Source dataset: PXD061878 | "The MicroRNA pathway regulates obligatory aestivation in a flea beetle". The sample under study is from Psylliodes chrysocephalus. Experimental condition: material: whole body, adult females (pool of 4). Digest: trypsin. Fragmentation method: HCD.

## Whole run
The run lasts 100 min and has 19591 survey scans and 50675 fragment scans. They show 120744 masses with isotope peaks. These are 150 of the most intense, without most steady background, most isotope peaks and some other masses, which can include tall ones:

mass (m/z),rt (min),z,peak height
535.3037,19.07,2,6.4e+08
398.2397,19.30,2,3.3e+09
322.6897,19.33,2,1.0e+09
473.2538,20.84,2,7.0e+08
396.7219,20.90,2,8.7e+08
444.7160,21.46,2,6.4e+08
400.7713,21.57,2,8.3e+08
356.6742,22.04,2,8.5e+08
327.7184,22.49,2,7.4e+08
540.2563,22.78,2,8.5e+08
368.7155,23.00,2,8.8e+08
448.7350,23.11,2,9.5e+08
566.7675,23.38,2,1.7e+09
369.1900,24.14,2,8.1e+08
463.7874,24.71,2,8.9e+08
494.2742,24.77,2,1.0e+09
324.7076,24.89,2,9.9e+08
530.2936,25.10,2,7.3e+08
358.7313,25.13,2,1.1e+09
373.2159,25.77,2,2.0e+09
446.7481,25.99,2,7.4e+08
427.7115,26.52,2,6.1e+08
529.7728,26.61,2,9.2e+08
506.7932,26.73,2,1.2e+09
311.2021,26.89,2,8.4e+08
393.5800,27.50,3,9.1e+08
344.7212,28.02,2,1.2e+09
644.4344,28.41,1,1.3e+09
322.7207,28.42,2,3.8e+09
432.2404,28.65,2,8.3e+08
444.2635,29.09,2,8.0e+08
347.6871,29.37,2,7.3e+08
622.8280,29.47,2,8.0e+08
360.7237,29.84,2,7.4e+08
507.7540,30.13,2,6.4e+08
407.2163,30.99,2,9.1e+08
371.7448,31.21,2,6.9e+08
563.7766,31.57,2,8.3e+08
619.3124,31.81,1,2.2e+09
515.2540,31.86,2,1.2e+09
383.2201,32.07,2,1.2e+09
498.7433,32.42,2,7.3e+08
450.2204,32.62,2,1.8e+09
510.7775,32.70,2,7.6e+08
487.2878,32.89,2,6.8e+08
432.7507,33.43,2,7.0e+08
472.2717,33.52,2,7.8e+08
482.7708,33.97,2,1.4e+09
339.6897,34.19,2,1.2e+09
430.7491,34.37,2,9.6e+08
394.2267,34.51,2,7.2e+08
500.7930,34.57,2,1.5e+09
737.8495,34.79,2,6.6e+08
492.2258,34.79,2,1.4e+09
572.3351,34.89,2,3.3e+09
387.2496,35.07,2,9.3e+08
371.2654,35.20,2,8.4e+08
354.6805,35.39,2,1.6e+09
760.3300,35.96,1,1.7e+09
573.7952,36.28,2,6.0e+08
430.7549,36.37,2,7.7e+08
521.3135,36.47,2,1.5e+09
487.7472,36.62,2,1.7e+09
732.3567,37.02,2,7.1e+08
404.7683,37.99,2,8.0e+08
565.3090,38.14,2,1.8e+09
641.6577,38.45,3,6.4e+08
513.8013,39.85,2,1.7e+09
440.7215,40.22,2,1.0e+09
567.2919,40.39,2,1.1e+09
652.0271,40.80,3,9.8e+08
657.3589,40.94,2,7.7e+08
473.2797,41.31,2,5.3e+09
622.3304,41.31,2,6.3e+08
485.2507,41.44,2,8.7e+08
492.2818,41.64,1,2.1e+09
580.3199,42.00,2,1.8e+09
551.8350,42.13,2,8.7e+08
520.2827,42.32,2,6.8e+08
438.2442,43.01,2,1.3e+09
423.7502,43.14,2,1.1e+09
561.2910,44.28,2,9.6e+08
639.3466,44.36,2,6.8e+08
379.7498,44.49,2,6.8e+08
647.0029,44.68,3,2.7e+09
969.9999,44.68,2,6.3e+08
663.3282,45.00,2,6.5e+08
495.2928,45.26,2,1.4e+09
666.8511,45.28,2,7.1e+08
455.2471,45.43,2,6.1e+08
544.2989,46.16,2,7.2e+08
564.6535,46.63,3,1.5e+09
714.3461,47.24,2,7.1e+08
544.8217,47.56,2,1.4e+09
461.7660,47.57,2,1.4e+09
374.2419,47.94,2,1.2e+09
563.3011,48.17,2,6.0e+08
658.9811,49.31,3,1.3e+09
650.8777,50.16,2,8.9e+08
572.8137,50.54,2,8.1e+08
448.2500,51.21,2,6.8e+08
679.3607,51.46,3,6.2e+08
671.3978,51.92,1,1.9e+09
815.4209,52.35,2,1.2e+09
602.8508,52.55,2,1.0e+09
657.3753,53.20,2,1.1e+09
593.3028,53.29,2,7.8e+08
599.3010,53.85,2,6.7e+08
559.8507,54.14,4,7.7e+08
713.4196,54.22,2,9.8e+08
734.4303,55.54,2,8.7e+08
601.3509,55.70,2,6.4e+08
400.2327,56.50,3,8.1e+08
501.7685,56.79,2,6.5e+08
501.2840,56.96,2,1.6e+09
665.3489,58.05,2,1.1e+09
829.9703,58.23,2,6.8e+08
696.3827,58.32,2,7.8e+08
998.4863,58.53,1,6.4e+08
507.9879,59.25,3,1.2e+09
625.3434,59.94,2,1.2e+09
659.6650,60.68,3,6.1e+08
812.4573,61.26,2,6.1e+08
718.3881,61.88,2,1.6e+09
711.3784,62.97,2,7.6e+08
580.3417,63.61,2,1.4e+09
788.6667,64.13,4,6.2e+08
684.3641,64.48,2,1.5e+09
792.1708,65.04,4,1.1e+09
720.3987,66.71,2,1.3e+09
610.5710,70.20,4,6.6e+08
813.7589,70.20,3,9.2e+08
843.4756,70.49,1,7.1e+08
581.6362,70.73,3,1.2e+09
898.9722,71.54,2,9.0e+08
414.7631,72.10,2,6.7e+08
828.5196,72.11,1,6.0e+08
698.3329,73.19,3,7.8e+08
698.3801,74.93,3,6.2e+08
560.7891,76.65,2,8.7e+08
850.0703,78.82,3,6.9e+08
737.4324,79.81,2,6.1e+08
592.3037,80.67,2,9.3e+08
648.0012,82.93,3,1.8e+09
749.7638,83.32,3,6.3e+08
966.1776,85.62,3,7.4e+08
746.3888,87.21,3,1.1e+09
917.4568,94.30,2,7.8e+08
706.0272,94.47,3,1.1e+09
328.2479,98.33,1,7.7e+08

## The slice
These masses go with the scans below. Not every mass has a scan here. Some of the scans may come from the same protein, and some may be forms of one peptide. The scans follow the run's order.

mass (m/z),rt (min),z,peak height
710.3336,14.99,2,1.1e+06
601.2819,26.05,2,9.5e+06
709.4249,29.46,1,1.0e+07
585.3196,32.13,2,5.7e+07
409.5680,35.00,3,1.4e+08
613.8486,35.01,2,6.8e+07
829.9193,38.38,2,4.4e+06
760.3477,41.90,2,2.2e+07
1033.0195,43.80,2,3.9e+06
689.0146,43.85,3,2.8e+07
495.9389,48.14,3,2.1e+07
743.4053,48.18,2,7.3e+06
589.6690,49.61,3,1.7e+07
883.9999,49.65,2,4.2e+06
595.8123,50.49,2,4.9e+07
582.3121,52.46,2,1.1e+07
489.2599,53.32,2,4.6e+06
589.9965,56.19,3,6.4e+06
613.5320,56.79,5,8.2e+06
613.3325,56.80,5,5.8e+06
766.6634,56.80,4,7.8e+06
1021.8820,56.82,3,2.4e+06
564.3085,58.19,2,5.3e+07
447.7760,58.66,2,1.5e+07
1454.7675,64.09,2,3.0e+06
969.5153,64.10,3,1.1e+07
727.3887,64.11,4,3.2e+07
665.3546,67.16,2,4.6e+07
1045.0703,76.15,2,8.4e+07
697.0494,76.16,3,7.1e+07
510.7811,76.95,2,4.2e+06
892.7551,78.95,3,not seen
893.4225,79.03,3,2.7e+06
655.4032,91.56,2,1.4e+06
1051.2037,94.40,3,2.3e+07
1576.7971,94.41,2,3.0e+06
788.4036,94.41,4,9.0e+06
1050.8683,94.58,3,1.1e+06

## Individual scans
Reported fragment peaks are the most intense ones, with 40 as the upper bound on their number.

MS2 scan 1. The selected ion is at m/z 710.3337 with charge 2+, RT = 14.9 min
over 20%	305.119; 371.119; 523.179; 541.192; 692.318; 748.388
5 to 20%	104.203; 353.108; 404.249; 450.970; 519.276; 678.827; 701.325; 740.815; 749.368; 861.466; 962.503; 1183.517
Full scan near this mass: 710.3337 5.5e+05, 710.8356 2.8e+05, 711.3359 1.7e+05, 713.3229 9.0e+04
What it could be: {"[Gln->pyro-Glu]-QDSGSTITQDKEK": "98%"}
Protein: SHSP domain-containing protein (PSYICH_LOCUS8704, A0A9P0GCU5)
Peaks accounted for:
ion	m/z
y6	748.388
b4	371.119
b6-H2O	541.192
b4-H2O	353.108
parent-H2O(2+)	701.325
y7	861.466
y4	519.276
y3	404.249

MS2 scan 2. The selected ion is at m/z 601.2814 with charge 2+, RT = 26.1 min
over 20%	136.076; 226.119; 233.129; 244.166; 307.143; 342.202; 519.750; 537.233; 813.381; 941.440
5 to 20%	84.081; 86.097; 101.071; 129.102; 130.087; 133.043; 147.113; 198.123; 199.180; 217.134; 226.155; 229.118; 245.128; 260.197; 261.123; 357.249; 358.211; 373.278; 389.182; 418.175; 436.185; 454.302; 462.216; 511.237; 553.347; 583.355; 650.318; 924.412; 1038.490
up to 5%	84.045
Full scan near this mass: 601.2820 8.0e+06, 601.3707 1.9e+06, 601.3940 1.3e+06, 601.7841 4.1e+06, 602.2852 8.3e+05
What it could be: {"YPQYLTEC[Carbamidomethyl]K": "99%"}
Protein: Adenosylhomocysteinase (PSYICH_LOCUS6316, A0A9P0CPD8)
Peaks accounted for:
ion	m/z
y8(2+)	519.750
immonium Y	136.076
y6	813.381
y2	307.143
internal PQ	226.119
y4	537.233
a2	233.129
y7	941.440
b3	389.182
y5	650.318
y8-NH3(2+)	511.237
immonium L/I	86.097
y1	147.113
y1-H2O	129.102
b2	261.123
y7-NH3	924.412
immonium Q	101.071
y8	1038.490
y7-H2O(2+)	462.216
y3	436.185
immonium C(cam)	133.043
internal PQ-CO	198.123
y1-NH3	130.087
immonium K-NH3	84.081
y3-H2O	418.175
immonium E-H2O	84.045

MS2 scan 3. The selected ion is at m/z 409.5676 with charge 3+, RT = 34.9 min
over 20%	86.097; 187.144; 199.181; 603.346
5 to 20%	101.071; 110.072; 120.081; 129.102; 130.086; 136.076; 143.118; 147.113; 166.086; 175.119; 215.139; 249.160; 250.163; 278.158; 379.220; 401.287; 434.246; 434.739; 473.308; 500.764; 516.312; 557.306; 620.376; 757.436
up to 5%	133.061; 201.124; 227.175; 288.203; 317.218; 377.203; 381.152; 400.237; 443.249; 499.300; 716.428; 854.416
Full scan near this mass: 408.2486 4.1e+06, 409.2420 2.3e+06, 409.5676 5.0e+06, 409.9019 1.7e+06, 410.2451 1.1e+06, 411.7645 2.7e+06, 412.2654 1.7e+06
What it could be: {"LLDQHFGVGLK": "99%"}
Protein: SHSP domain-containing protein (PSYICH_LOCUS8704, A0A9P0GCU5)
Peaks accounted for:
ion	m/z
y6-NH3	603.346
immonium L/I	86.097
a2	199.181
y9(2+)	500.764
y10(2+)	557.306
immonium F	120.081
y1	147.113
y8-NH3(2+)	434.739
y1-H2O	129.102
y6	620.376
y1-NH3	130.086
y7(2+)	379.220
y7	757.436
y5	473.308
immonium Q	101.071
immonium H	110.072
b2	227.175
internal DQH	381.152
y3	317.218
y8(2+)	443.249

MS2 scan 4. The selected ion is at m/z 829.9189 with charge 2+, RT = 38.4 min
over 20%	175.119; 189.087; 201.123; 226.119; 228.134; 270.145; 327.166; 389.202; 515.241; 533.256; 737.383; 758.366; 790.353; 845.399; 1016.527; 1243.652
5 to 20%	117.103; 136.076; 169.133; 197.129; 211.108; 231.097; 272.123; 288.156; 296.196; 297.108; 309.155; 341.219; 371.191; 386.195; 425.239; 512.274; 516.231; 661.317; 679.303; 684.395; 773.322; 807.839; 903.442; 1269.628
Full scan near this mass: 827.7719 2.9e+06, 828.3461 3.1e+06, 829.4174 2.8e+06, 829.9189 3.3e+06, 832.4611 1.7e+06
What it could be: {"STVTPVVESPQPQTST at M+1": "99%"}
Protein: SHSP domain-containing protein (PSYICH_LOCUS8704, A0A9P0GCU5)
Peaks accounted for:
ion	m/z
y5	533.256
internal PQ	226.119
b3-H2O	270.145
b4	389.202
y5-H2O	515.241
y8	845.399
b2	189.087
internal PQT	327.166
y7	758.366
internal TV	201.123
b4-H2O	371.191
internal PV	197.129
internal PVV	296.196
internal PVVE	425.239
b3	288.156
y5-NH3	516.231
b7	684.395
internal PVVES	512.274
y6	661.317
internal PV-CO	169.133
internal PQT-H2O	309.155
y12	1269.628

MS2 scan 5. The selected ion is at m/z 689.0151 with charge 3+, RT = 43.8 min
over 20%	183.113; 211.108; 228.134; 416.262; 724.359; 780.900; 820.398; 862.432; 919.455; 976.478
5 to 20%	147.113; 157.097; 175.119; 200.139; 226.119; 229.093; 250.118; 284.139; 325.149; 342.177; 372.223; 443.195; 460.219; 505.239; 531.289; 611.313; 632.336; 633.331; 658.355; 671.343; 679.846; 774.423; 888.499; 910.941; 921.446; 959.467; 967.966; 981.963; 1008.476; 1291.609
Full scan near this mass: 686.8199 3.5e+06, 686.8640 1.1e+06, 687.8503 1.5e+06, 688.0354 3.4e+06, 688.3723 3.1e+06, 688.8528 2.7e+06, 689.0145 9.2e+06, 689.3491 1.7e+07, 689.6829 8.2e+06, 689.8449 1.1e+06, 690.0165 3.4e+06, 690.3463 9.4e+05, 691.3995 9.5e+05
What it could be: {"LNNYIRPWSTMGTDIQR": "99%"}
Protein: SHSP domain-containing protein (PSYICH_LOCUS8704, A0A9P0GCU5)
Peaks accounted for:
ion	m/z
y15(2+)	919.455
y13(2+)	780.900
b2	228.134
y16(2+)	976.478
y14(2+)	862.432
y12(2+)	724.359
y3	416.262
y7	820.398
b2-NH3	211.108
b3	342.177
y5	632.336
y1	175.119
y8	921.446
y16-NH3(2+)	967.966
a2	200.139
y4	531.289
y15-NH3(2+)	910.941
y11	1291.609
y9	1008.476
b3-NH3	325.149
b4	505.239
b6	774.423
y6-H2O	671.343
internal NN	229.093
internal PW	284.139

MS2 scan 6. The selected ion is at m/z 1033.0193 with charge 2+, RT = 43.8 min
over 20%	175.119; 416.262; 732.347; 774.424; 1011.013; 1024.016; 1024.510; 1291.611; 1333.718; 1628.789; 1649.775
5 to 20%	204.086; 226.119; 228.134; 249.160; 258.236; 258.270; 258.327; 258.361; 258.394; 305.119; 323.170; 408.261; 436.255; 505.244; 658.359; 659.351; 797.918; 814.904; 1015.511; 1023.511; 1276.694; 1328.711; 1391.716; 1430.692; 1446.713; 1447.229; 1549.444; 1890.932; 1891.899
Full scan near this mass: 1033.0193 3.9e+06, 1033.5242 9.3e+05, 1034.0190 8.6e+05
The same neutral mass as scan 5, in a different charge state and at about the same time. The peaks in common include that scan's b2, b4, b6, y1, y3 and y11.
What it could be: {"LNNYIRPWSTMGTDIQR": "90%"}
Protein: SHSP domain-containing protein (PSYICH_LOCUS8704, A0A9P0GCU5)
Peaks accounted for:
ion	m/z
y3	416.262
parent-NH3(2+)	1024.510
b14	1649.775
parent-H2O(2+)	1024.016
y11	1291.611
y1	175.119
b6	774.424
b16	1890.932
b4	505.244
b2	228.134
y12-NH3	1430.692

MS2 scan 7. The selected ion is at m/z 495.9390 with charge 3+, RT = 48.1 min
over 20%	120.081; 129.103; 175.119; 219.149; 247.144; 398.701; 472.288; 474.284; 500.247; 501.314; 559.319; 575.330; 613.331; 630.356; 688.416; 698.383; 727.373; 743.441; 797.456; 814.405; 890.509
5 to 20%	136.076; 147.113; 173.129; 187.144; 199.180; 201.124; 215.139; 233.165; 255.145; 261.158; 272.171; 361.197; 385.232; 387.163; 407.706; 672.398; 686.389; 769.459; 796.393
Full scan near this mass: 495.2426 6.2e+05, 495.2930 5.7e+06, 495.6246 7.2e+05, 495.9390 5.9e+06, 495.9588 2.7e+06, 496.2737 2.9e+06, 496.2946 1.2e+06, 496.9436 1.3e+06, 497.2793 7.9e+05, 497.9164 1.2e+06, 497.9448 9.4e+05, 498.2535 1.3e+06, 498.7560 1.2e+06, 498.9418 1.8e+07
What it could be: {"RDDLLNSLSSIPR": "99%"}
Protein: SHSP domain-containing protein (PSYICH_LOCUS8704, A0A9P0GCU5)
Peaks accounted for:
ion	m/z
y5	559.319
b5	613.331
b4	500.247
y1	175.119
y4	472.288
b7	814.405
b7-H2O(2+)	398.701
b6	727.373
y2	272.171
b7-H2O	796.393
y2-NH3	255.145
b3	387.163
y6	672.398
b7(2+)	407.706

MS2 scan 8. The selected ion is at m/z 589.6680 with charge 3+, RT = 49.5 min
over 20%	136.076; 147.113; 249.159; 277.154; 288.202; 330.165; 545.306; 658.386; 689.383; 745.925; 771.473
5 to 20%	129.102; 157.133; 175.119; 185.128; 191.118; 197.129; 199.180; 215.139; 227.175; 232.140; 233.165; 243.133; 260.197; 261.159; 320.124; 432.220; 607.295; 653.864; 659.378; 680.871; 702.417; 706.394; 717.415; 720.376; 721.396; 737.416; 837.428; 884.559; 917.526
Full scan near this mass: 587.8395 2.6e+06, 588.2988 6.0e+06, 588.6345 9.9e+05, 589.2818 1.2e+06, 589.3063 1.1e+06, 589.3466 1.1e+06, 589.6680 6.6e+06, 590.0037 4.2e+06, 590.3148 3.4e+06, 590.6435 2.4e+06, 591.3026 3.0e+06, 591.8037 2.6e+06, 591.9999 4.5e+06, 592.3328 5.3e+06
What it could be: {"YLLANGNHIIILAEGR": "99%"}
Protein: Adenosylhomocysteinase (PSYICH_LOCUS6316, A0A9P0CPD8)
Peaks accounted for:
ion	m/z
immonium Y	136.076
a2	249.159
y14(2+)	745.925
y7	771.473
b2	277.154
y13(2+)	689.383
y6	658.386
y5	545.306
internal LL-CO	199.180
y8	884.559
y2	232.140
y12(2+)	653.864
y4	432.220
y1	175.119
y14-NH3(2+)	737.416
internal LA-CO	157.133
internal LA	185.128
internal LL	227.175
y13-NH3(2+)	680.871

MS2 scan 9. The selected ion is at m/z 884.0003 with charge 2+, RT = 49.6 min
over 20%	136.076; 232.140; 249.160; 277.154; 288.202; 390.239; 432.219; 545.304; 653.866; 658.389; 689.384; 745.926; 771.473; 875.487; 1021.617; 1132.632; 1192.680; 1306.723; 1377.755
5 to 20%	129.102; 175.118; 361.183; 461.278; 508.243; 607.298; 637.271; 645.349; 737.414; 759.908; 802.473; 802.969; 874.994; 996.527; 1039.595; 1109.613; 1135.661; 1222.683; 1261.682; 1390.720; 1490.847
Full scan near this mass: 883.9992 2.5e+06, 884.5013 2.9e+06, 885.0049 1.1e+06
Same neutral mass as scan 8, at another charge and at about the same time. Recurring here: that scan's y2, y4, y5, y6, y7, y12(2+), y13(2+) and y14(2+).
What it could be: {"YLLANGNHIIILAEGR": "99%"}
Protein: Adenosylhomocysteinase (PSYICH_LOCUS6316, A0A9P0CPD8)
Peaks accounted for:
ion	m/z
b2	277.154
y14(2+)	745.926
a2	249.160
y7	771.473
parent-NH3(2+)	875.487
y2	232.140
y13(2+)	689.384
y12	1306.723
y5	545.304
y6	658.389
immonium Y	136.076
y4	432.219
y9	1021.617
y13	1377.755
y11	1192.680
b3	390.239
y12(2+)	653.866
y14	1490.847
parent-H2O(2+)	874.994
b9	996.527
y3	361.183
b10	1109.613
y1	175.118
y15(2+) isotope	802.969
y10	1135.661
y14-NH3(2+)	737.414
y15(2+)	802.473
y12-NH3(2+)	645.349
b4	461.278

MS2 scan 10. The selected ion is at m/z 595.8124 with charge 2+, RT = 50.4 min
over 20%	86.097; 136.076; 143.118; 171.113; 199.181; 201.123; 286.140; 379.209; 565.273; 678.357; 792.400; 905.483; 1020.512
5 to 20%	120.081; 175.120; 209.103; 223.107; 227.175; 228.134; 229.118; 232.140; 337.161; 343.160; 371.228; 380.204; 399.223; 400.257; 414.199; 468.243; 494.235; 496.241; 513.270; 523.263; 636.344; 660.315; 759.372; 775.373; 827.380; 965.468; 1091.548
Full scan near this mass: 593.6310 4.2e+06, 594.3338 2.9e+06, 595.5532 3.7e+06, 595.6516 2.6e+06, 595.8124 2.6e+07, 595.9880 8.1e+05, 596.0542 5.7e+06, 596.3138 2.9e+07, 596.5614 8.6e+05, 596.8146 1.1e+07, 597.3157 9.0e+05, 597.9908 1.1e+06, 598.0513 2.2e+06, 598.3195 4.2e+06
What it could be: {"VADINLADFGR": "99%"}
Protein: Adenosylhomocysteinase (PSYICH_LOCUS6316, A0A9P0CPD8)
Peaks accounted for:
ion	m/z
b3	286.140
y7	792.400
immonium L/I	86.097
y5	565.273
a2	143.118
b2	171.113
y3	379.209
y9	1020.512
y6	678.357
internal DI-CO	201.123
y8	905.483
a4	371.228
y4	494.235
y10	1091.548
immonium F	120.081
internal IN	228.134
internal DIN	343.160
y7-NH3	775.373
b5-NH3	496.241
y1	175.120
internal DI	229.118
internal ADIN	414.199
b5	513.270
y2	232.140
b4	399.223

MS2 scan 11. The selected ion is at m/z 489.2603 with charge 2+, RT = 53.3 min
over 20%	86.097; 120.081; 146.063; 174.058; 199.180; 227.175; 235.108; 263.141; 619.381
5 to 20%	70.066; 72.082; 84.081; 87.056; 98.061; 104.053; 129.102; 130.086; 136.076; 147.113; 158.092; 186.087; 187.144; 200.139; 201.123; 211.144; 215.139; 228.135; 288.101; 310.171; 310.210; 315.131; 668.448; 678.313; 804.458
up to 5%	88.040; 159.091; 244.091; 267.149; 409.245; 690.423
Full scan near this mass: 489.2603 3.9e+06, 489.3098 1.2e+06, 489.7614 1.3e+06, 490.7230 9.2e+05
What it could be: {"[Acetyl]-MNPFSVIK": "30%", "something unlisted": "70%"}
Protein: Uncharacterized protein (PSYICH_LOCUS5641, A0A9P0CSL2), if the peptide is right
Peaks accounted for:
ion	m/z
immonium L/I	86.097
immonium F	120.081
a1	146.063
internal FS	235.108
b1	174.058
immonium M	104.053
b2	288.101
y1-H2O	129.102
immonium P	70.066
y1	147.113
immonium N	87.056
y4-NH3(2+)	215.139
immonium K-NH3	84.081
immonium V	72.082
y7	804.458
y1-NH3	130.086
y6	690.423

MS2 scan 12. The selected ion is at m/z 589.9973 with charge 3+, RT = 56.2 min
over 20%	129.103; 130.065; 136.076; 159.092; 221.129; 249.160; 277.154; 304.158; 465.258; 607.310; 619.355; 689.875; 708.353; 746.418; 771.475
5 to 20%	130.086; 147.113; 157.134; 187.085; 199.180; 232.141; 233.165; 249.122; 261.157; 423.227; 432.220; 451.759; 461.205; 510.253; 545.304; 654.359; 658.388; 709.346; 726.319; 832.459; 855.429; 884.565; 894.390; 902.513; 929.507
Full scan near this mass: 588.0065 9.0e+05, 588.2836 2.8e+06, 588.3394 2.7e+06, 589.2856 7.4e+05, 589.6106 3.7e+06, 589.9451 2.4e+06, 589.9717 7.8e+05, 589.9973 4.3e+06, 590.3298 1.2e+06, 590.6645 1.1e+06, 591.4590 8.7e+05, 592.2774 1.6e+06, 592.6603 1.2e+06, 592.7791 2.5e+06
Against scan 9, the neutral mass is about 0.98 Da heavier. Recurring here: scan 9's b2, y2, y4, y5, y6 and y7. Shifted by that mass, divided by the ion's charge: scan 9's y12(2+) to 654.359, y13(2+) to 689.875, y14(2+) to 746.418.
What it could be: {"YLLAN[Deamidated]GNHIIILAEGR": "80%", "YLLANGN[Deamidated]HIIILAEGR": "15%"}
The site of the modification is ambiguous.
Protein: Adenosylhomocysteinase (PSYICH_LOCUS6316, A0A9P0CPD8)
Peaks accounted for (best match):
ion	m/z
a2	249.160
immonium Y	136.076
y14(2+)	746.418
b2	277.154
y7	771.475
y13(2+)	689.875
y6	658.388
y8	884.565
y5	545.304
y2	232.141
y12(2+)	654.359
y4	432.220

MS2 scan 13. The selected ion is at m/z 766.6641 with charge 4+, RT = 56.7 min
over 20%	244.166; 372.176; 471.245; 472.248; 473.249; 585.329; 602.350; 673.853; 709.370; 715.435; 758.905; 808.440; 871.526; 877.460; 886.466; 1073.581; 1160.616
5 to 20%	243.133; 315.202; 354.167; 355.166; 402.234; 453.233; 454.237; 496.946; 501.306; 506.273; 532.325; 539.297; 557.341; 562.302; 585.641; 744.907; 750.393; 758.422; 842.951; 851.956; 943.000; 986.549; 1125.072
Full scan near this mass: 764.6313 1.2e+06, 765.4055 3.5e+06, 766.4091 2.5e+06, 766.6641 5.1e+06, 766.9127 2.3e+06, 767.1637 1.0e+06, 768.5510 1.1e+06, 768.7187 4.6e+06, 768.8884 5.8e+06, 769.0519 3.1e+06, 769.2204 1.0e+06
What it could be: {"RYVLPHTHDLNAVVSSLSSDGVLTVSAPK at M+1": "99%"}
Protein: SHSP domain-containing protein (PSYICH_LOCUS8704, A0A9P0GCU5)
Peaks accounted for:
ion	m/z
b13(2+)	758.905
b12(2+)	709.370
b14(2+)	808.440
y12	1160.616
y7	715.435
b16-H2O(2+)	886.466
b12(3+)	473.249
y2	244.166
y9	871.526
y11	1073.581
y6	602.350
b11(2+)	673.853
y6-NH3	585.329
y10	986.549
y4	402.234
b15-H2O(2+)	842.951
b14(3+)	539.297
y3	315.202
b13(3+)	506.273
b15(2+)	851.956
b4	532.325
y5	501.306
b21(2+)	1125.072
b17-H2O(2+)	943.000

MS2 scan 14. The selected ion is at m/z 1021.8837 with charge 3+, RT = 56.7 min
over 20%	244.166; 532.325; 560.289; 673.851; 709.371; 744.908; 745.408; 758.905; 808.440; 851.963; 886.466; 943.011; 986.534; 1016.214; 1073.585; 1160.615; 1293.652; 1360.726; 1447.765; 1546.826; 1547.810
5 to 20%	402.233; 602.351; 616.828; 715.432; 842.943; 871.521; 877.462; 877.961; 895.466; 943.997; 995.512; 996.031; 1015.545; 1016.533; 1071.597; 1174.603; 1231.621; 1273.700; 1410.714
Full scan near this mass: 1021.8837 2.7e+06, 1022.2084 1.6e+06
What it could be: {"RYVLPHTHDLNAVVSSLSSDGVLTVSAPK at M+1": "99%"}
Protein: SHSP domain-containing protein (PSYICH_LOCUS8704, A0A9P0GCU5)
Peaks accounted for:
ion	m/z
b13(2+)	758.905
b12(2+)	709.371
y12	1160.615
b14(2+)	808.440
b11(2+)	673.851
y15	1447.765
y2	244.166
y16	1546.826
b4	532.325
y11	1073.585
b17-H2O(2+)	943.011
b16-H2O(2+)	886.466
b9(2+)	560.289
b15(2+)	851.963
y14	1360.726
y13	1273.700
y4	402.233
parent-H2O(3+)	1015.545
b15-H2O(2+)	842.943
y6	602.351
b22(2+)	1174.603
y9	871.521
b10(2+)	616.828
y7	715.432
b16(2+)	895.466

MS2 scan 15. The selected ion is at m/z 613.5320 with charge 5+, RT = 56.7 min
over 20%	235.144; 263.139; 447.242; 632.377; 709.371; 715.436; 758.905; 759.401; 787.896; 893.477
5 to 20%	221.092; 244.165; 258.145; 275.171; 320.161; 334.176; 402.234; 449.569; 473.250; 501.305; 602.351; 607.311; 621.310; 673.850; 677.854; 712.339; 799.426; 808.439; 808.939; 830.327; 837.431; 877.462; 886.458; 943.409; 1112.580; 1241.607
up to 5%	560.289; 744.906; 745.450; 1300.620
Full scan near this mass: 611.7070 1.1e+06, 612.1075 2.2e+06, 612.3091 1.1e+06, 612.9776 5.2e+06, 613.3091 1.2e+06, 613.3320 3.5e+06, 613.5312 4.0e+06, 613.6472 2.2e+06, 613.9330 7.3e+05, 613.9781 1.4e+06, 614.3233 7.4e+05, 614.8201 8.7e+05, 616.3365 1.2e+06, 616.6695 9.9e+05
What it could be: {"RYVLPHTHDLNAVVSSLSSDGVLTVSAPK at M+1": "90%"}
Protein: SHSP domain-containing protein (PSYICH_LOCUS8704, A0A9P0GCU5)
Peaks accounted for:
ion	m/z
b12(2+)	709.371
b13(2+) isotope	759.401
b13(2+)	758.905
y7	715.436
y6	602.351
b11(2+)	673.850
y2	244.165
b12(3+)	473.250
y5	501.305
b14(2+) isotope	808.939
y4	402.234
b14(2+)	808.439
b11(3+)	449.569
b16-H2O(2+)	886.458
internal VSA	258.145
b9(2+)	560.289

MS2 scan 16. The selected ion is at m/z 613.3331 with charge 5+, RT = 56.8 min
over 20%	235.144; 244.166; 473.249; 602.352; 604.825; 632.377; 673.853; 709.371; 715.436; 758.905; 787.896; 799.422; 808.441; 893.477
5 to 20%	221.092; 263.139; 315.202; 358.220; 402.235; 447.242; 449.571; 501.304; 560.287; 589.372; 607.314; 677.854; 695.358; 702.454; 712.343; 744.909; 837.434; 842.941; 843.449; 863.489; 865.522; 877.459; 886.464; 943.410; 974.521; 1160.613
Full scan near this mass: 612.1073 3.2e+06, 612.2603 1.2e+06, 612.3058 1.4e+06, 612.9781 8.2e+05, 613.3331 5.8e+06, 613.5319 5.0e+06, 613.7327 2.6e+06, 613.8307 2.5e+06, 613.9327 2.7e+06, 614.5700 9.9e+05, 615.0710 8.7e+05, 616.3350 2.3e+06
What it could be: {"RYVLPHTHDLNAVVSSLSSDGVLTVSAPK": "90%"}
Protein: SHSP domain-containing protein (PSYICH_LOCUS8704, A0A9P0GCU5)
Peaks accounted for:
ion	m/z
b12(2+)	709.371
internal YV-CO	235.144
b13(2+)	758.905
y7	715.436
y6	602.352
b11(2+)	673.853
y2	244.166
b12(3+)	473.249
b14(2+)	808.441
internal YV	263.139
y5	501.304
y4	402.235
b11(3+)	449.571
b16-H2O(2+)	886.464
b9(2+)	560.287
b15-NH3(2+)	843.449
y3	315.202
y7(2+)	358.220
y12	1160.613

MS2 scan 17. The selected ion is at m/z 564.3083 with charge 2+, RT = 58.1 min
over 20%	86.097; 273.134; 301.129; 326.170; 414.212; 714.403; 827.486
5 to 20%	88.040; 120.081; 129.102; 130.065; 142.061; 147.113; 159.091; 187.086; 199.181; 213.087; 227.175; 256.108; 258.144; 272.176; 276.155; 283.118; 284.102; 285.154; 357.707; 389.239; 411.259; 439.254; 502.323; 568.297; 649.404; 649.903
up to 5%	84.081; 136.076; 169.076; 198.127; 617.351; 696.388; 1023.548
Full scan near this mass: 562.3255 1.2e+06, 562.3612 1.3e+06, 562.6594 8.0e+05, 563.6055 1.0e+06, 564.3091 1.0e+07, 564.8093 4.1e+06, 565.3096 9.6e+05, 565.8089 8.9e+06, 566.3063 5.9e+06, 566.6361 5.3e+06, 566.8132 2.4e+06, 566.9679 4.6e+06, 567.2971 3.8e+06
What it could be: {"NWIPDEILK": "70%", "something unlisted": "30%"}
Peaks accounted for:
ion	m/z
y6	714.403
a2	273.134
b2	301.129
immonium L/I	86.097
y7	827.486
internal IPD	326.170
b3	414.212
immonium W	159.091
b2-NH3	284.102
y4	502.323
b2-H2O	283.118
immonium D	88.040
internal IL-CO	199.181
internal PDEIL	568.297
y1	147.113
internal PD	213.087
internal IL	227.175
y1-H2O	129.102
y6(2+)	357.707
y6-H2O	696.388
y5	617.351
immonium K-NH3	84.081

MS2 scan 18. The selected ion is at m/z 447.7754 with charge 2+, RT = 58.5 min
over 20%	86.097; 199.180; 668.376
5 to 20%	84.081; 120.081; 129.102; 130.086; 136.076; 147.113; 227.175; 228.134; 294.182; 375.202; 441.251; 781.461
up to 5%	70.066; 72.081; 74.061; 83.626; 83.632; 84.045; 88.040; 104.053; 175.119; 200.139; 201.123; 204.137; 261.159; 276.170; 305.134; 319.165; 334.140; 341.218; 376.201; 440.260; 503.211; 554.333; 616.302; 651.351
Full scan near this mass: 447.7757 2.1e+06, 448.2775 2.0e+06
What it could be: {"LINIFFK": "99%"}
Protein: Glutathione-dependent dehydroascorbate reductase (PSYICH_LOCUS5051, A0A9P0GC05)
Peaks accounted for:
ion	m/z
immonium L/I	86.097
a2	199.180
y5	668.376
immonium F	120.081
b2	227.175
y2	294.182
y1	147.113
y3	441.251
internal NIF	375.202
internal IN	228.134
y1-H2O	129.102
y1-NH3	130.086
y6	781.461
immonium K-NH3	84.081
b3	341.218
internal IN-CO	200.139
y4	554.333
y5-NH3	651.351
y2-H2O	276.170
internal IF	261.159

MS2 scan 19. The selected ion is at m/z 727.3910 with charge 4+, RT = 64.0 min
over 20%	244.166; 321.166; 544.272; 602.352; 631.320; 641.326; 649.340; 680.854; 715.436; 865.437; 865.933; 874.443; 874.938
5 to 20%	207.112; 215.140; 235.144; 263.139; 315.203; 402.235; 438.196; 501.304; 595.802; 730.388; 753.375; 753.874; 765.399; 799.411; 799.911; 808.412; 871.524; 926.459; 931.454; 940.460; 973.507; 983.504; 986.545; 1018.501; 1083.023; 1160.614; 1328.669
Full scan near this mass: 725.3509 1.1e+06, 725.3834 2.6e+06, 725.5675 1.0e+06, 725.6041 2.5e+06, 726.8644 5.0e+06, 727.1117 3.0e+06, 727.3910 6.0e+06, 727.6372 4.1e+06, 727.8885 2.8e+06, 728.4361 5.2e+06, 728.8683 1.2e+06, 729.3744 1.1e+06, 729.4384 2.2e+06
Compared with scan 16, this peptide measures about 156.09 Da lighter. The peaks in common include that scan's y2, y3, y4, y5, y6, y7 and y12. Shifted by that mass, divided by the ion's charge: scan 16's b11(2+) to 595.802 (b10(2+) here), b12(2+) to 631.320 (b11(2+) here), b13(2+) to 680.854 (b12(2+) here), b14(2+) to 730.388 (b13(2+) here).
What it could be: {"YVLPHTHDLNAVVSSLSSDGVLTVSAPK": "90%"}
Protein: SHSP domain-containing protein (PSYICH_LOCUS8704, A0A9P0GCU5)
Peaks accounted for:
ion	m/z
b11(2+)	631.320
y7	715.436
b12(2+)	680.854
y6	602.352
y2	244.166
b13(2+)	730.388
internal LT	215.140
y9	871.524
b10(2+)	595.802
b2	263.139
y4	402.235
b19(2+)	1018.501
y5	501.304
a2	235.144
y3	315.203
b15-H2O(2+)	808.412
y12	1160.614
y10	986.545

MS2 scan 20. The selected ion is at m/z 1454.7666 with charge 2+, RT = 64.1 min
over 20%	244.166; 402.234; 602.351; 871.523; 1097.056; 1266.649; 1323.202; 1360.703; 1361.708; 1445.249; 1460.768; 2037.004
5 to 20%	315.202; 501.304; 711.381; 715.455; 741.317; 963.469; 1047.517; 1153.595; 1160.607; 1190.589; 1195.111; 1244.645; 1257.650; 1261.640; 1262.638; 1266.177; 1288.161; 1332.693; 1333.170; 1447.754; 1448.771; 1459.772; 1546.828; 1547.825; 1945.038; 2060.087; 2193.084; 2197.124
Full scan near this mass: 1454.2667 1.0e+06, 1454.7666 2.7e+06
What it could be: {"YVLPHTHDLN[Deamidated]AVVSSLSSDGVLTVSAPK at M+1": "75%", "YVLPHTHDLNAVVSSLSSDGVLTVSAPK at M+2": "15%"}
Either deamidation, or the instrument picked a heavier isotope.
Protein: SHSP domain-containing protein (PSYICH_LOCUS8704, A0A9P0GCU5)
Peaks accounted for (best match):
ion	m/z
y25(2+)	1266.649
parent-H2O(2+)	1445.249
y9	871.523
y4	402.234
y2	244.166
b12	1361.708
b13	1460.768
b19	2037.004
y6	602.351
b21(2+)	1097.056
y26(2+)	1323.202
y16 isotope	1547.825
y16	1546.828
b24-H2O(2+)	1244.645
y15	1447.754
b8	963.469
b22(2+)	1153.595
b20(2+)	1047.517
b26(2+)	1332.693
y3	315.202
y5	501.304
b23-H2O(2+)	1195.111
y22	2197.124
b11	1262.638
y25-H2O(2+)	1257.650
b25-H2O(2+)	1288.161
b6	711.381
b21	2193.084
y21	2060.087
y12	1160.607
y20	1945.038

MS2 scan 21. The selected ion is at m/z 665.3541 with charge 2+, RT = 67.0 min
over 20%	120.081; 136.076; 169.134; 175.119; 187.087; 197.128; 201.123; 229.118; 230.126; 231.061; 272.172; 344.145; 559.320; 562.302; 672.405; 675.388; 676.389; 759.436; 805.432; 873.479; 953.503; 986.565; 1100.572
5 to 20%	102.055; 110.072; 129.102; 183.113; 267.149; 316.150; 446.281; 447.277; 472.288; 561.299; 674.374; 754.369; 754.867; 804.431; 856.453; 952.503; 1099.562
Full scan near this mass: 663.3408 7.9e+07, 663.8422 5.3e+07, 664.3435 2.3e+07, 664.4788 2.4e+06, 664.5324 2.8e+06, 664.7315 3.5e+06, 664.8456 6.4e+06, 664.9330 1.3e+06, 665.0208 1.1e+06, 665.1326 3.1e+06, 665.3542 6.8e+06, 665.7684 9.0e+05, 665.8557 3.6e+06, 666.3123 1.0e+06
Against scan 7, the neutral mass is about 156.10 Da lighter. The peaks in common include scan 7's y1, y2, y4, y5 and y6. Moved by the same mass: that scan's b3 to 231.061 (b2 here), b4 to 344.145 (b3 here).
What it could be: {"DDLLNSLSSIPR": "99%"}
Protein: SHSP domain-containing protein (PSYICH_LOCUS8704, A0A9P0GCU5)
Peaks accounted for:
ion	m/z
y8	873.479
b3	344.145
internal SL	201.123
y2	272.172
y5	559.320
y7	759.436
internal DL	229.118
y9	986.565
b2	231.061
y1	175.119
y6	672.405
y8-NH3	856.453
a3	316.150
y4	472.288
internal SL-H2O	183.113
b7-NH3	754.369

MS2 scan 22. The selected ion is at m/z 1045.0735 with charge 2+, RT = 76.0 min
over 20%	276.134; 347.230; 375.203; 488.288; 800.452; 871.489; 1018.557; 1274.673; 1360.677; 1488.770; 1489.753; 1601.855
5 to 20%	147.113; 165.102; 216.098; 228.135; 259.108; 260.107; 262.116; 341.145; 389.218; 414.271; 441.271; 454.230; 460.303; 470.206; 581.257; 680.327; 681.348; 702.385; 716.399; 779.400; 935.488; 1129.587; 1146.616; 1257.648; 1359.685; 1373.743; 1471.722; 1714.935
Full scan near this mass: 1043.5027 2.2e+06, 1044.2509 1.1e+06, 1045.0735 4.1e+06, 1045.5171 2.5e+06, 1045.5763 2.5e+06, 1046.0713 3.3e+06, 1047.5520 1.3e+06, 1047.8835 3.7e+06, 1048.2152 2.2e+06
What it could be: {"FQVILDVQQFAPNEITVK": "99%"}
Protein: SHSP domain-containing protein (PSYICH_LOCUS8704, A0A9P0GCU5)
Peaks accounted for:
ion	m/z
b2	276.134
b3	375.203
y7	800.452
y8	871.489
y13	1488.770
y9	1018.557
b4	488.288
y14	1601.855
y11	1274.673
y3	347.230
y11-NH3	1257.648
y10	1146.616
y12	1373.743
y10-NH3	1129.587
internal QV	228.135
b6	716.399
internal PNE	341.145
internal VILD	441.271
y1	147.113
y15	1714.935
internal PNEI	454.230
b2-NH3	259.108

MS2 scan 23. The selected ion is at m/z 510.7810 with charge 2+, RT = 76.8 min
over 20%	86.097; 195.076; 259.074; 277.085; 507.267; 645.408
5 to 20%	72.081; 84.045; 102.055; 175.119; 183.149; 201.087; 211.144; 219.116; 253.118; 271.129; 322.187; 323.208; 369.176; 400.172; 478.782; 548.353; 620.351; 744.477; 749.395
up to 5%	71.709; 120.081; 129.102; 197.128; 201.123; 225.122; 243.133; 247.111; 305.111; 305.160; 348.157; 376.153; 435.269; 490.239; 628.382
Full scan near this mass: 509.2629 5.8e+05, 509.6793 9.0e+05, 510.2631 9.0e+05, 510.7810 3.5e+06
What it could be: {"[Acetyl]-SM[Oxidation]VPLLFR": "99%"}
Protein: SHSP domain-containing protein (PSYICH_LOCUS8704, A0A9P0GCU5)
Peaks accounted for:
ion	m/z
b2-H2O	259.074
y5	645.408
b2	277.085
immonium L/I	86.097
a1	102.055
y5(2+)	323.208
y1	175.119
y6	744.477
internal M[Oxidation]V-CO	219.116
y2	322.187
immonium V	72.081
internal PL	211.144
internal PL-CO	183.149
parent-CH4SO(2+)	478.782
y4	548.353
y3	435.269
internal VP	197.128
a3	348.157
immonium F	120.081
b3	376.153
y2-NH3	305.160
internal M[Oxidation]V	247.111
y5-NH3	628.382

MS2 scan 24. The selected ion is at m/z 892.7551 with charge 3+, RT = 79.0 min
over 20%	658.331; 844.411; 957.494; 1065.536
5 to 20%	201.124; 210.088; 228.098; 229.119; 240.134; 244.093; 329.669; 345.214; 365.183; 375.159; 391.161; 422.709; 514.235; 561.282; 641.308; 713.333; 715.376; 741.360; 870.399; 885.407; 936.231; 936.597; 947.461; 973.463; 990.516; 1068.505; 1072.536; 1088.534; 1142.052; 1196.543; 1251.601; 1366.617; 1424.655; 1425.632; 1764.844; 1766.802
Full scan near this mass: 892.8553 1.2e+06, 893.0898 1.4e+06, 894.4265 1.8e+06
What it could be: {"GSTFFGGEKPGMIDYMIWPWAER at M+1": "99%"}
Protein: Glutathione-dependent dehydroascorbate reductase (PSYICH_LOCUS5051, A0A9P0GC05)
Peaks accounted for:
ion	m/z
y5	658.331
y6	844.411
y7	957.494
y8	1088.534
b3-H2O	228.098
y18(2+)	1068.505
internal ID-CO	201.124
y5(2+)	329.669
y10	1366.617
internal ID	229.119
y9	1251.601
y4	561.282
b12	1196.543
y5-NH3	641.308
internal FGGE	391.161
y6(2+)	422.709
b14	1424.655
internal PGMID	514.235
internal GGE	244.093

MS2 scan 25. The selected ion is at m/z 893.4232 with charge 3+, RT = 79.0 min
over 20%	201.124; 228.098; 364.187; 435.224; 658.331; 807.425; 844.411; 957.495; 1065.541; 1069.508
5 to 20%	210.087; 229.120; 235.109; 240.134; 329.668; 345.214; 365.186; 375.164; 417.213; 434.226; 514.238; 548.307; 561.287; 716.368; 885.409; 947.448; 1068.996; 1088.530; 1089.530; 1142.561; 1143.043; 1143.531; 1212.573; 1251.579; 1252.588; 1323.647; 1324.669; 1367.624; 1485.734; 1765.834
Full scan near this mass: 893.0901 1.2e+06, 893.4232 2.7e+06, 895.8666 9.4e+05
What it could be: {"GSTFFGGEKPGMIDYMIWPWAER at M+3": "90%"}
Protein: Glutathione-dependent dehydroascorbate reductase (PSYICH_LOCUS5051, A0A9P0GC05)
Peaks accounted for:
ion	m/z
y5	658.331
y6	844.411
y7	957.495
b3-H2O	228.098
y5(2+)	329.668
y8 isotope	1089.530
y8	1088.530
y4	561.287
y9 isotope	1252.588
y9	1251.579
b4-H2O	375.164

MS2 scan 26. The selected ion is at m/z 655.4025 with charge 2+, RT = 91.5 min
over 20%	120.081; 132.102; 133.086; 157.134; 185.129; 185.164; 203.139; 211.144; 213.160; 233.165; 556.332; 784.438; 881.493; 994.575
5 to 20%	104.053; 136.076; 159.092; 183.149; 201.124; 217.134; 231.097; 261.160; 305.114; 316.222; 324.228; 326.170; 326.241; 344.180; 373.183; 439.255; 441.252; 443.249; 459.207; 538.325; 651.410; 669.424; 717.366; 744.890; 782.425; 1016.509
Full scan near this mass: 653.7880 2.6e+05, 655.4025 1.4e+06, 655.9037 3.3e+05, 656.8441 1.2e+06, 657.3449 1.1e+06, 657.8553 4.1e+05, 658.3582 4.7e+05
What it could be: {"VLITEIDPIIAL": "99%"}
Protein: Adenosylhomocysteinase (PSYICH_LOCUS6316, A0A9P0CPD8)
Peaks accounted for:
ion	m/z
y2	203.139
b2	213.160
y1	132.102
a2	185.164
y2-H2O	185.129
b7	784.438
b5	556.332
internal PI	211.144
b9	994.575
b8	881.493
internal IDP	326.170
internal PI-CO	183.149
b5-H2O	538.325
b6-H2O	651.410
y3	316.222
internal IDPI	439.255
internal TE	231.097
b3	326.241
b6	669.424
internal PII	324.228
internal TEID	459.207
internal ITE	344.180

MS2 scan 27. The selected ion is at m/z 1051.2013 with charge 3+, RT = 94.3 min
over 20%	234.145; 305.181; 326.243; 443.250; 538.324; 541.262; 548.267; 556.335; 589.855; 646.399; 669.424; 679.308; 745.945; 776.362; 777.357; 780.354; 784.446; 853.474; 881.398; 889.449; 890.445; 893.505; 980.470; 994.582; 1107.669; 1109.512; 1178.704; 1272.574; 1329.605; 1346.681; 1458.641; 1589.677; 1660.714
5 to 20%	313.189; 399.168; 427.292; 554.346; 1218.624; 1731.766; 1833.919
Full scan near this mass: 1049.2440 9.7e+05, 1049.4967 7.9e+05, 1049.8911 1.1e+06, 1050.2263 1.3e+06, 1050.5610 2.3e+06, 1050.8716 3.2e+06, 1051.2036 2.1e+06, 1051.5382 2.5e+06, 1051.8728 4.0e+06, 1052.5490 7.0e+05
What it could be: {"VLITEIDPIIALQAAMEGYEVTTMNEASK at M+1": "99%"}
Protein: Adenosylhomocysteinase (PSYICH_LOCUS6316, A0A9P0CPD8)
Peaks accounted for:
ion	m/z
y12	1329.605
y8	881.398
y9	980.470
y7	780.354
y10	1109.512
y5	548.267
b5	556.335
y13	1458.641
b7	784.446
y11	1272.574
y6	679.308
b9	994.582
b11	1178.704
y3	305.181
y14	1589.677
b6	669.424
b3	326.243
b5-H2O	538.324
b10	1107.669
y2	234.145
y15	1660.714
internal ALQ	313.189
y16	1731.766
b4	427.292

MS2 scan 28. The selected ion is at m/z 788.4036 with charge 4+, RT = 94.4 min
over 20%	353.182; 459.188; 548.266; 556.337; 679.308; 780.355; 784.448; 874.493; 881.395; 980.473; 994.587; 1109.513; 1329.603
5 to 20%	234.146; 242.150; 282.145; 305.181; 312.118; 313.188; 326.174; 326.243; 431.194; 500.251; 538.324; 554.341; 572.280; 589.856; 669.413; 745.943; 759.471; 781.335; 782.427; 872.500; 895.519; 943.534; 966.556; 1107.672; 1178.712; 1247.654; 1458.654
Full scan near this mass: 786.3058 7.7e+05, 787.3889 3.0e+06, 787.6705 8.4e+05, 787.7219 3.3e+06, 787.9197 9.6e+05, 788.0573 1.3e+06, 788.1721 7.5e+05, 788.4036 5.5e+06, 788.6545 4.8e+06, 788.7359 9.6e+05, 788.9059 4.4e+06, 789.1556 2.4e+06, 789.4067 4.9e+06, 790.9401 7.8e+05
Against scan 26, this peptide measures about 1840.79 Da heavier. Recurring here: that scan's b3, b5, b6, b7 and b9.
What it could be: {"VLITEIDPIIALQAAMEGYEVTTMNEASK": "99%"}
Protein: Adenosylhomocysteinase (PSYICH_LOCUS6316, A0A9P0CPD8)
Peaks accounted for:
ion	m/z
y8	881.395
y7	780.355
y9	980.473
y6	679.308
b9	994.587
y10	1109.513
y5	548.266
b7	784.448
y12	1329.603
b5	556.337
b11	1178.712
internal ALQ	313.188
b3	326.243
y3	305.181
y2	234.146
b5-H2O	538.324
y13	1458.654
b6	669.413
internal LQ	242.150
internal IDP	326.174
b10	1107.672

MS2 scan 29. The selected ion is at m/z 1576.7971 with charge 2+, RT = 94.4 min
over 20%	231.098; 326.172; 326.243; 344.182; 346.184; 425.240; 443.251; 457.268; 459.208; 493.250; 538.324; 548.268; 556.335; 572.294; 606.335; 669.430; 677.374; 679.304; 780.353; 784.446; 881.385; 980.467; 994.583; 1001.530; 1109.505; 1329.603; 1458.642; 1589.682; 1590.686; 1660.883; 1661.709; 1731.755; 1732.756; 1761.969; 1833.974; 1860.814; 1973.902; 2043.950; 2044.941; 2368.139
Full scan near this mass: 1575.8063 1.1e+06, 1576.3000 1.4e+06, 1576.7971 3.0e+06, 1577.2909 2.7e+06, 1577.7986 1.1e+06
What it could be: {"VLITEIDPIIALQ[Deamidated]AAMEGYEVTTMNEASK at M+1": "90%"}
Protein: Adenosylhomocysteinase (PSYICH_LOCUS6316, A0A9P0CPD8)
Peaks accounted for:
ion	m/z
b5	556.335
b7	784.446
b5-H2O	538.324
y19	2044.941
y12	1329.603
internal TEID	459.208
y16 isotope	1732.756
y5	548.268
y22	2368.139
y7	780.353
y18	1973.902
y16	1731.755
y14 isotope	1590.686
b9	994.583
y9	980.467
y17	1860.814
internal TE	231.098
y14	1589.682
b6	669.430
y13	1458.642
y10	1109.505
internal IDP	326.172
b3	326.243
y6	679.304
internal ITE	344.182
internal LITE	457.268

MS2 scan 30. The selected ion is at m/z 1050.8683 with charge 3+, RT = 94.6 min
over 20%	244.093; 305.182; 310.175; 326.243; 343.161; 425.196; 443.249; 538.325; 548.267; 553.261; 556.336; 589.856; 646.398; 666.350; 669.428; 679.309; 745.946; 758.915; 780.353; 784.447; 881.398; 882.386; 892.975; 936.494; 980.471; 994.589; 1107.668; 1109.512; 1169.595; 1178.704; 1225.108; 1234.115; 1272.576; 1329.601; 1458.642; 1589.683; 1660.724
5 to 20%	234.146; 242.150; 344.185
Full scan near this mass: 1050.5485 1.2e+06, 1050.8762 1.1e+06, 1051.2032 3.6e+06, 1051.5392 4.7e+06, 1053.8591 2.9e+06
Same neutral mass as scan 28, at another charge and at about the same time. Recurring here: that scan's y5, y6, y7, y8, y9, y10, y12 and y13.
What it could be: {"VLITEIDPIIALQAAMEGYEVTTMNEASK": "99%"}
Protein: Adenosylhomocysteinase (PSYICH_LOCUS6316, A0A9P0CPD8)
Peaks accounted for:
ion	m/z
y12	1329.601
y8	881.398
y9	980.471
y10	1109.512
y7	780.353
y5	548.267
y13	1458.642
b5	556.336
b11	1178.704
b7	784.447
y14	1589.683
internal NE	244.093
y11	1272.576
y6	679.309
b9	994.589
y15	1660.724
b3	326.243
y3	305.182
b5-H2O	538.325
b10	1107.668
internal LQ	242.150
y2	234.146

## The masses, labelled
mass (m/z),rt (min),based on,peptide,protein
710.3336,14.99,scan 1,[Gln->pyro-Glu]-QDSGSTITQDKEK,SHSP domain-containing protein (A0A9P0GCU5)
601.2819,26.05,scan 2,YPQYLTEC[Carbamidomethyl]K,Adenosylhomocysteinase (A0A9P0CPD8)
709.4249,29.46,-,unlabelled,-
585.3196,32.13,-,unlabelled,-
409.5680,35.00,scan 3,LLDQHFGVGLK,SHSP domain-containing protein (A0A9P0GCU5)
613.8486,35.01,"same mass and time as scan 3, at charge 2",LLDQHFGVGLK,SHSP domain-containing protein (A0A9P0GCU5)
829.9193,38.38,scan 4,STVTPVVESPQPQTST at M+1,SHSP domain-containing protein (A0A9P0GCU5)
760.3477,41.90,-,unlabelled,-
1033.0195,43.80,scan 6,LNNYIRPWSTMGTDIQR,SHSP domain-containing protein (A0A9P0GCU5)
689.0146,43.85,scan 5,LNNYIRPWSTMGTDIQR,SHSP domain-containing protein (A0A9P0GCU5)
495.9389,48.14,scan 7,RDDLLNSLSSIPR,SHSP domain-containing protein (A0A9P0GCU5)
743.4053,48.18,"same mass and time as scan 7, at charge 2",RDDLLNSLSSIPR,SHSP domain-containing protein (A0A9P0GCU5)
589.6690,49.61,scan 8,YLLANGNHIIILAEGR,Adenosylhomocysteinase (A0A9P0CPD8)
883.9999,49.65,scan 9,YLLANGNHIIILAEGR,Adenosylhomocysteinase (A0A9P0CPD8)
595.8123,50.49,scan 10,VADINLADFGR,Adenosylhomocysteinase (A0A9P0CPD8)
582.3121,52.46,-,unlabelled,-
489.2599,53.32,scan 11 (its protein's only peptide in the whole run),[Acetyl]-MNPFSVIK (only a guess),"Uncharacterized protein (A0A9P0CSL2), if the peptide is right (rests on one peptide)"
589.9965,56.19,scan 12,YLLAN[Deamidated]GNHIIILAEGR (site uncertain),Adenosylhomocysteinase (A0A9P0CPD8)
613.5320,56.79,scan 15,RYVLPHTHDLNAVVSSLSSDGVLTVSAPK at M+1,SHSP domain-containing protein (A0A9P0GCU5)
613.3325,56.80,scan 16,RYVLPHTHDLNAVVSSLSSDGVLTVSAPK,SHSP domain-containing protein (A0A9P0GCU5)
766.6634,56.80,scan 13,RYVLPHTHDLNAVVSSLSSDGVLTVSAPK at M+1,SHSP domain-containing protein (A0A9P0GCU5)
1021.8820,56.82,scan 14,RYVLPHTHDLNAVVSSLSSDGVLTVSAPK at M+1,SHSP domain-containing protein (A0A9P0GCU5)
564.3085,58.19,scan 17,NWIPDEILK (uncertain),-
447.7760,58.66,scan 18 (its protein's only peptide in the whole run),LINIFFK,Glutathione-dependent dehydroascorbate reductase (A0A9P0GC05) (rests on one peptide)
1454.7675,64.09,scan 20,YVLPHTHDLN[Deamidated]AVVSSLSSDGVLTVSAPK at M+1 (uncertain),SHSP domain-containing protein (A0A9P0GCU5)
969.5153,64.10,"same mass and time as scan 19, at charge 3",YVLPHTHDLNAVVSSLSSDGVLTVSAPK,SHSP domain-containing protein (A0A9P0GCU5)
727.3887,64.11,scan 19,YVLPHTHDLNAVVSSLSSDGVLTVSAPK,SHSP domain-containing protein (A0A9P0GCU5)
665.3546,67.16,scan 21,DDLLNSLSSIPR,SHSP domain-containing protein (A0A9P0GCU5)
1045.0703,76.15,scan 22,FQVILDVQQFAPNEITVK,SHSP domain-containing protein (A0A9P0GCU5)
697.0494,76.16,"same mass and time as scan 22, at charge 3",FQVILDVQQFAPNEITVK,SHSP domain-containing protein (A0A9P0GCU5)
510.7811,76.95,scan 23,[Acetyl]-SM[Oxidation]VPLLFR,SHSP domain-containing protein (A0A9P0GCU5)
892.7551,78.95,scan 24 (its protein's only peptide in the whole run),GSTFFGGEKPGMIDYMIWPWAER at M+1,Glutathione-dependent dehydroascorbate reductase (A0A9P0GC05) (rests on one peptide)
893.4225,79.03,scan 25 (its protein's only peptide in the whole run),GSTFFGGEKPGMIDYMIWPWAER at M+3,Glutathione-dependent dehydroascorbate reductase (A0A9P0GC05) (rests on one peptide)
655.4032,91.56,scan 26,VLITEIDPIIAL,Adenosylhomocysteinase (A0A9P0CPD8)
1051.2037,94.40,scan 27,VLITEIDPIIALQAAMEGYEVTTMNEASK at M+1,Adenosylhomocysteinase (A0A9P0CPD8)
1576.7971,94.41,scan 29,VLITEIDPIIALQ[Deamidated]AAMEGYEVTTMNEASK at M+1,Adenosylhomocysteinase (A0A9P0CPD8)
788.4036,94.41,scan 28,VLITEIDPIIALQAAMEGYEVTTMNEASK,Adenosylhomocysteinase (A0A9P0CPD8)
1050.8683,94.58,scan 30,VLITEIDPIIALQAAMEGYEVTTMNEASK,Adenosylhomocysteinase (A0A9P0CPD8)

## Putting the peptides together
- Scans 1, 3, 4, 5, 6, 7, 13, 14, 15, 16, 19, 20, 21, 22 and 23: 10 peptides of SHSP domain-containing protein (PSYICH_LOCUS8704, A0A9P0GCU5). These scans cover residues 2-9, 23-46, 50-97, 126-154 and 176-191 of its 191 residues.
- Scans 2, 8, 9, 10, 12, 26, 27, 28, 29 and 30: 5 peptides of Adenosylhomocysteinase (PSYICH_LOCUS6316, A0A9P0CPD8). These scans cover residues 10-20, 145-153, 241-269 and 330-345 of its 434 residues.
- Scans 18, 24 and 25: 2 peptides of Glutathione-dependent dehydroascorbate reductase (PSYICH_LOCUS5051, A0A9P0GC05). These scans cover residues 143-149 and 181-203 of its 269 residues.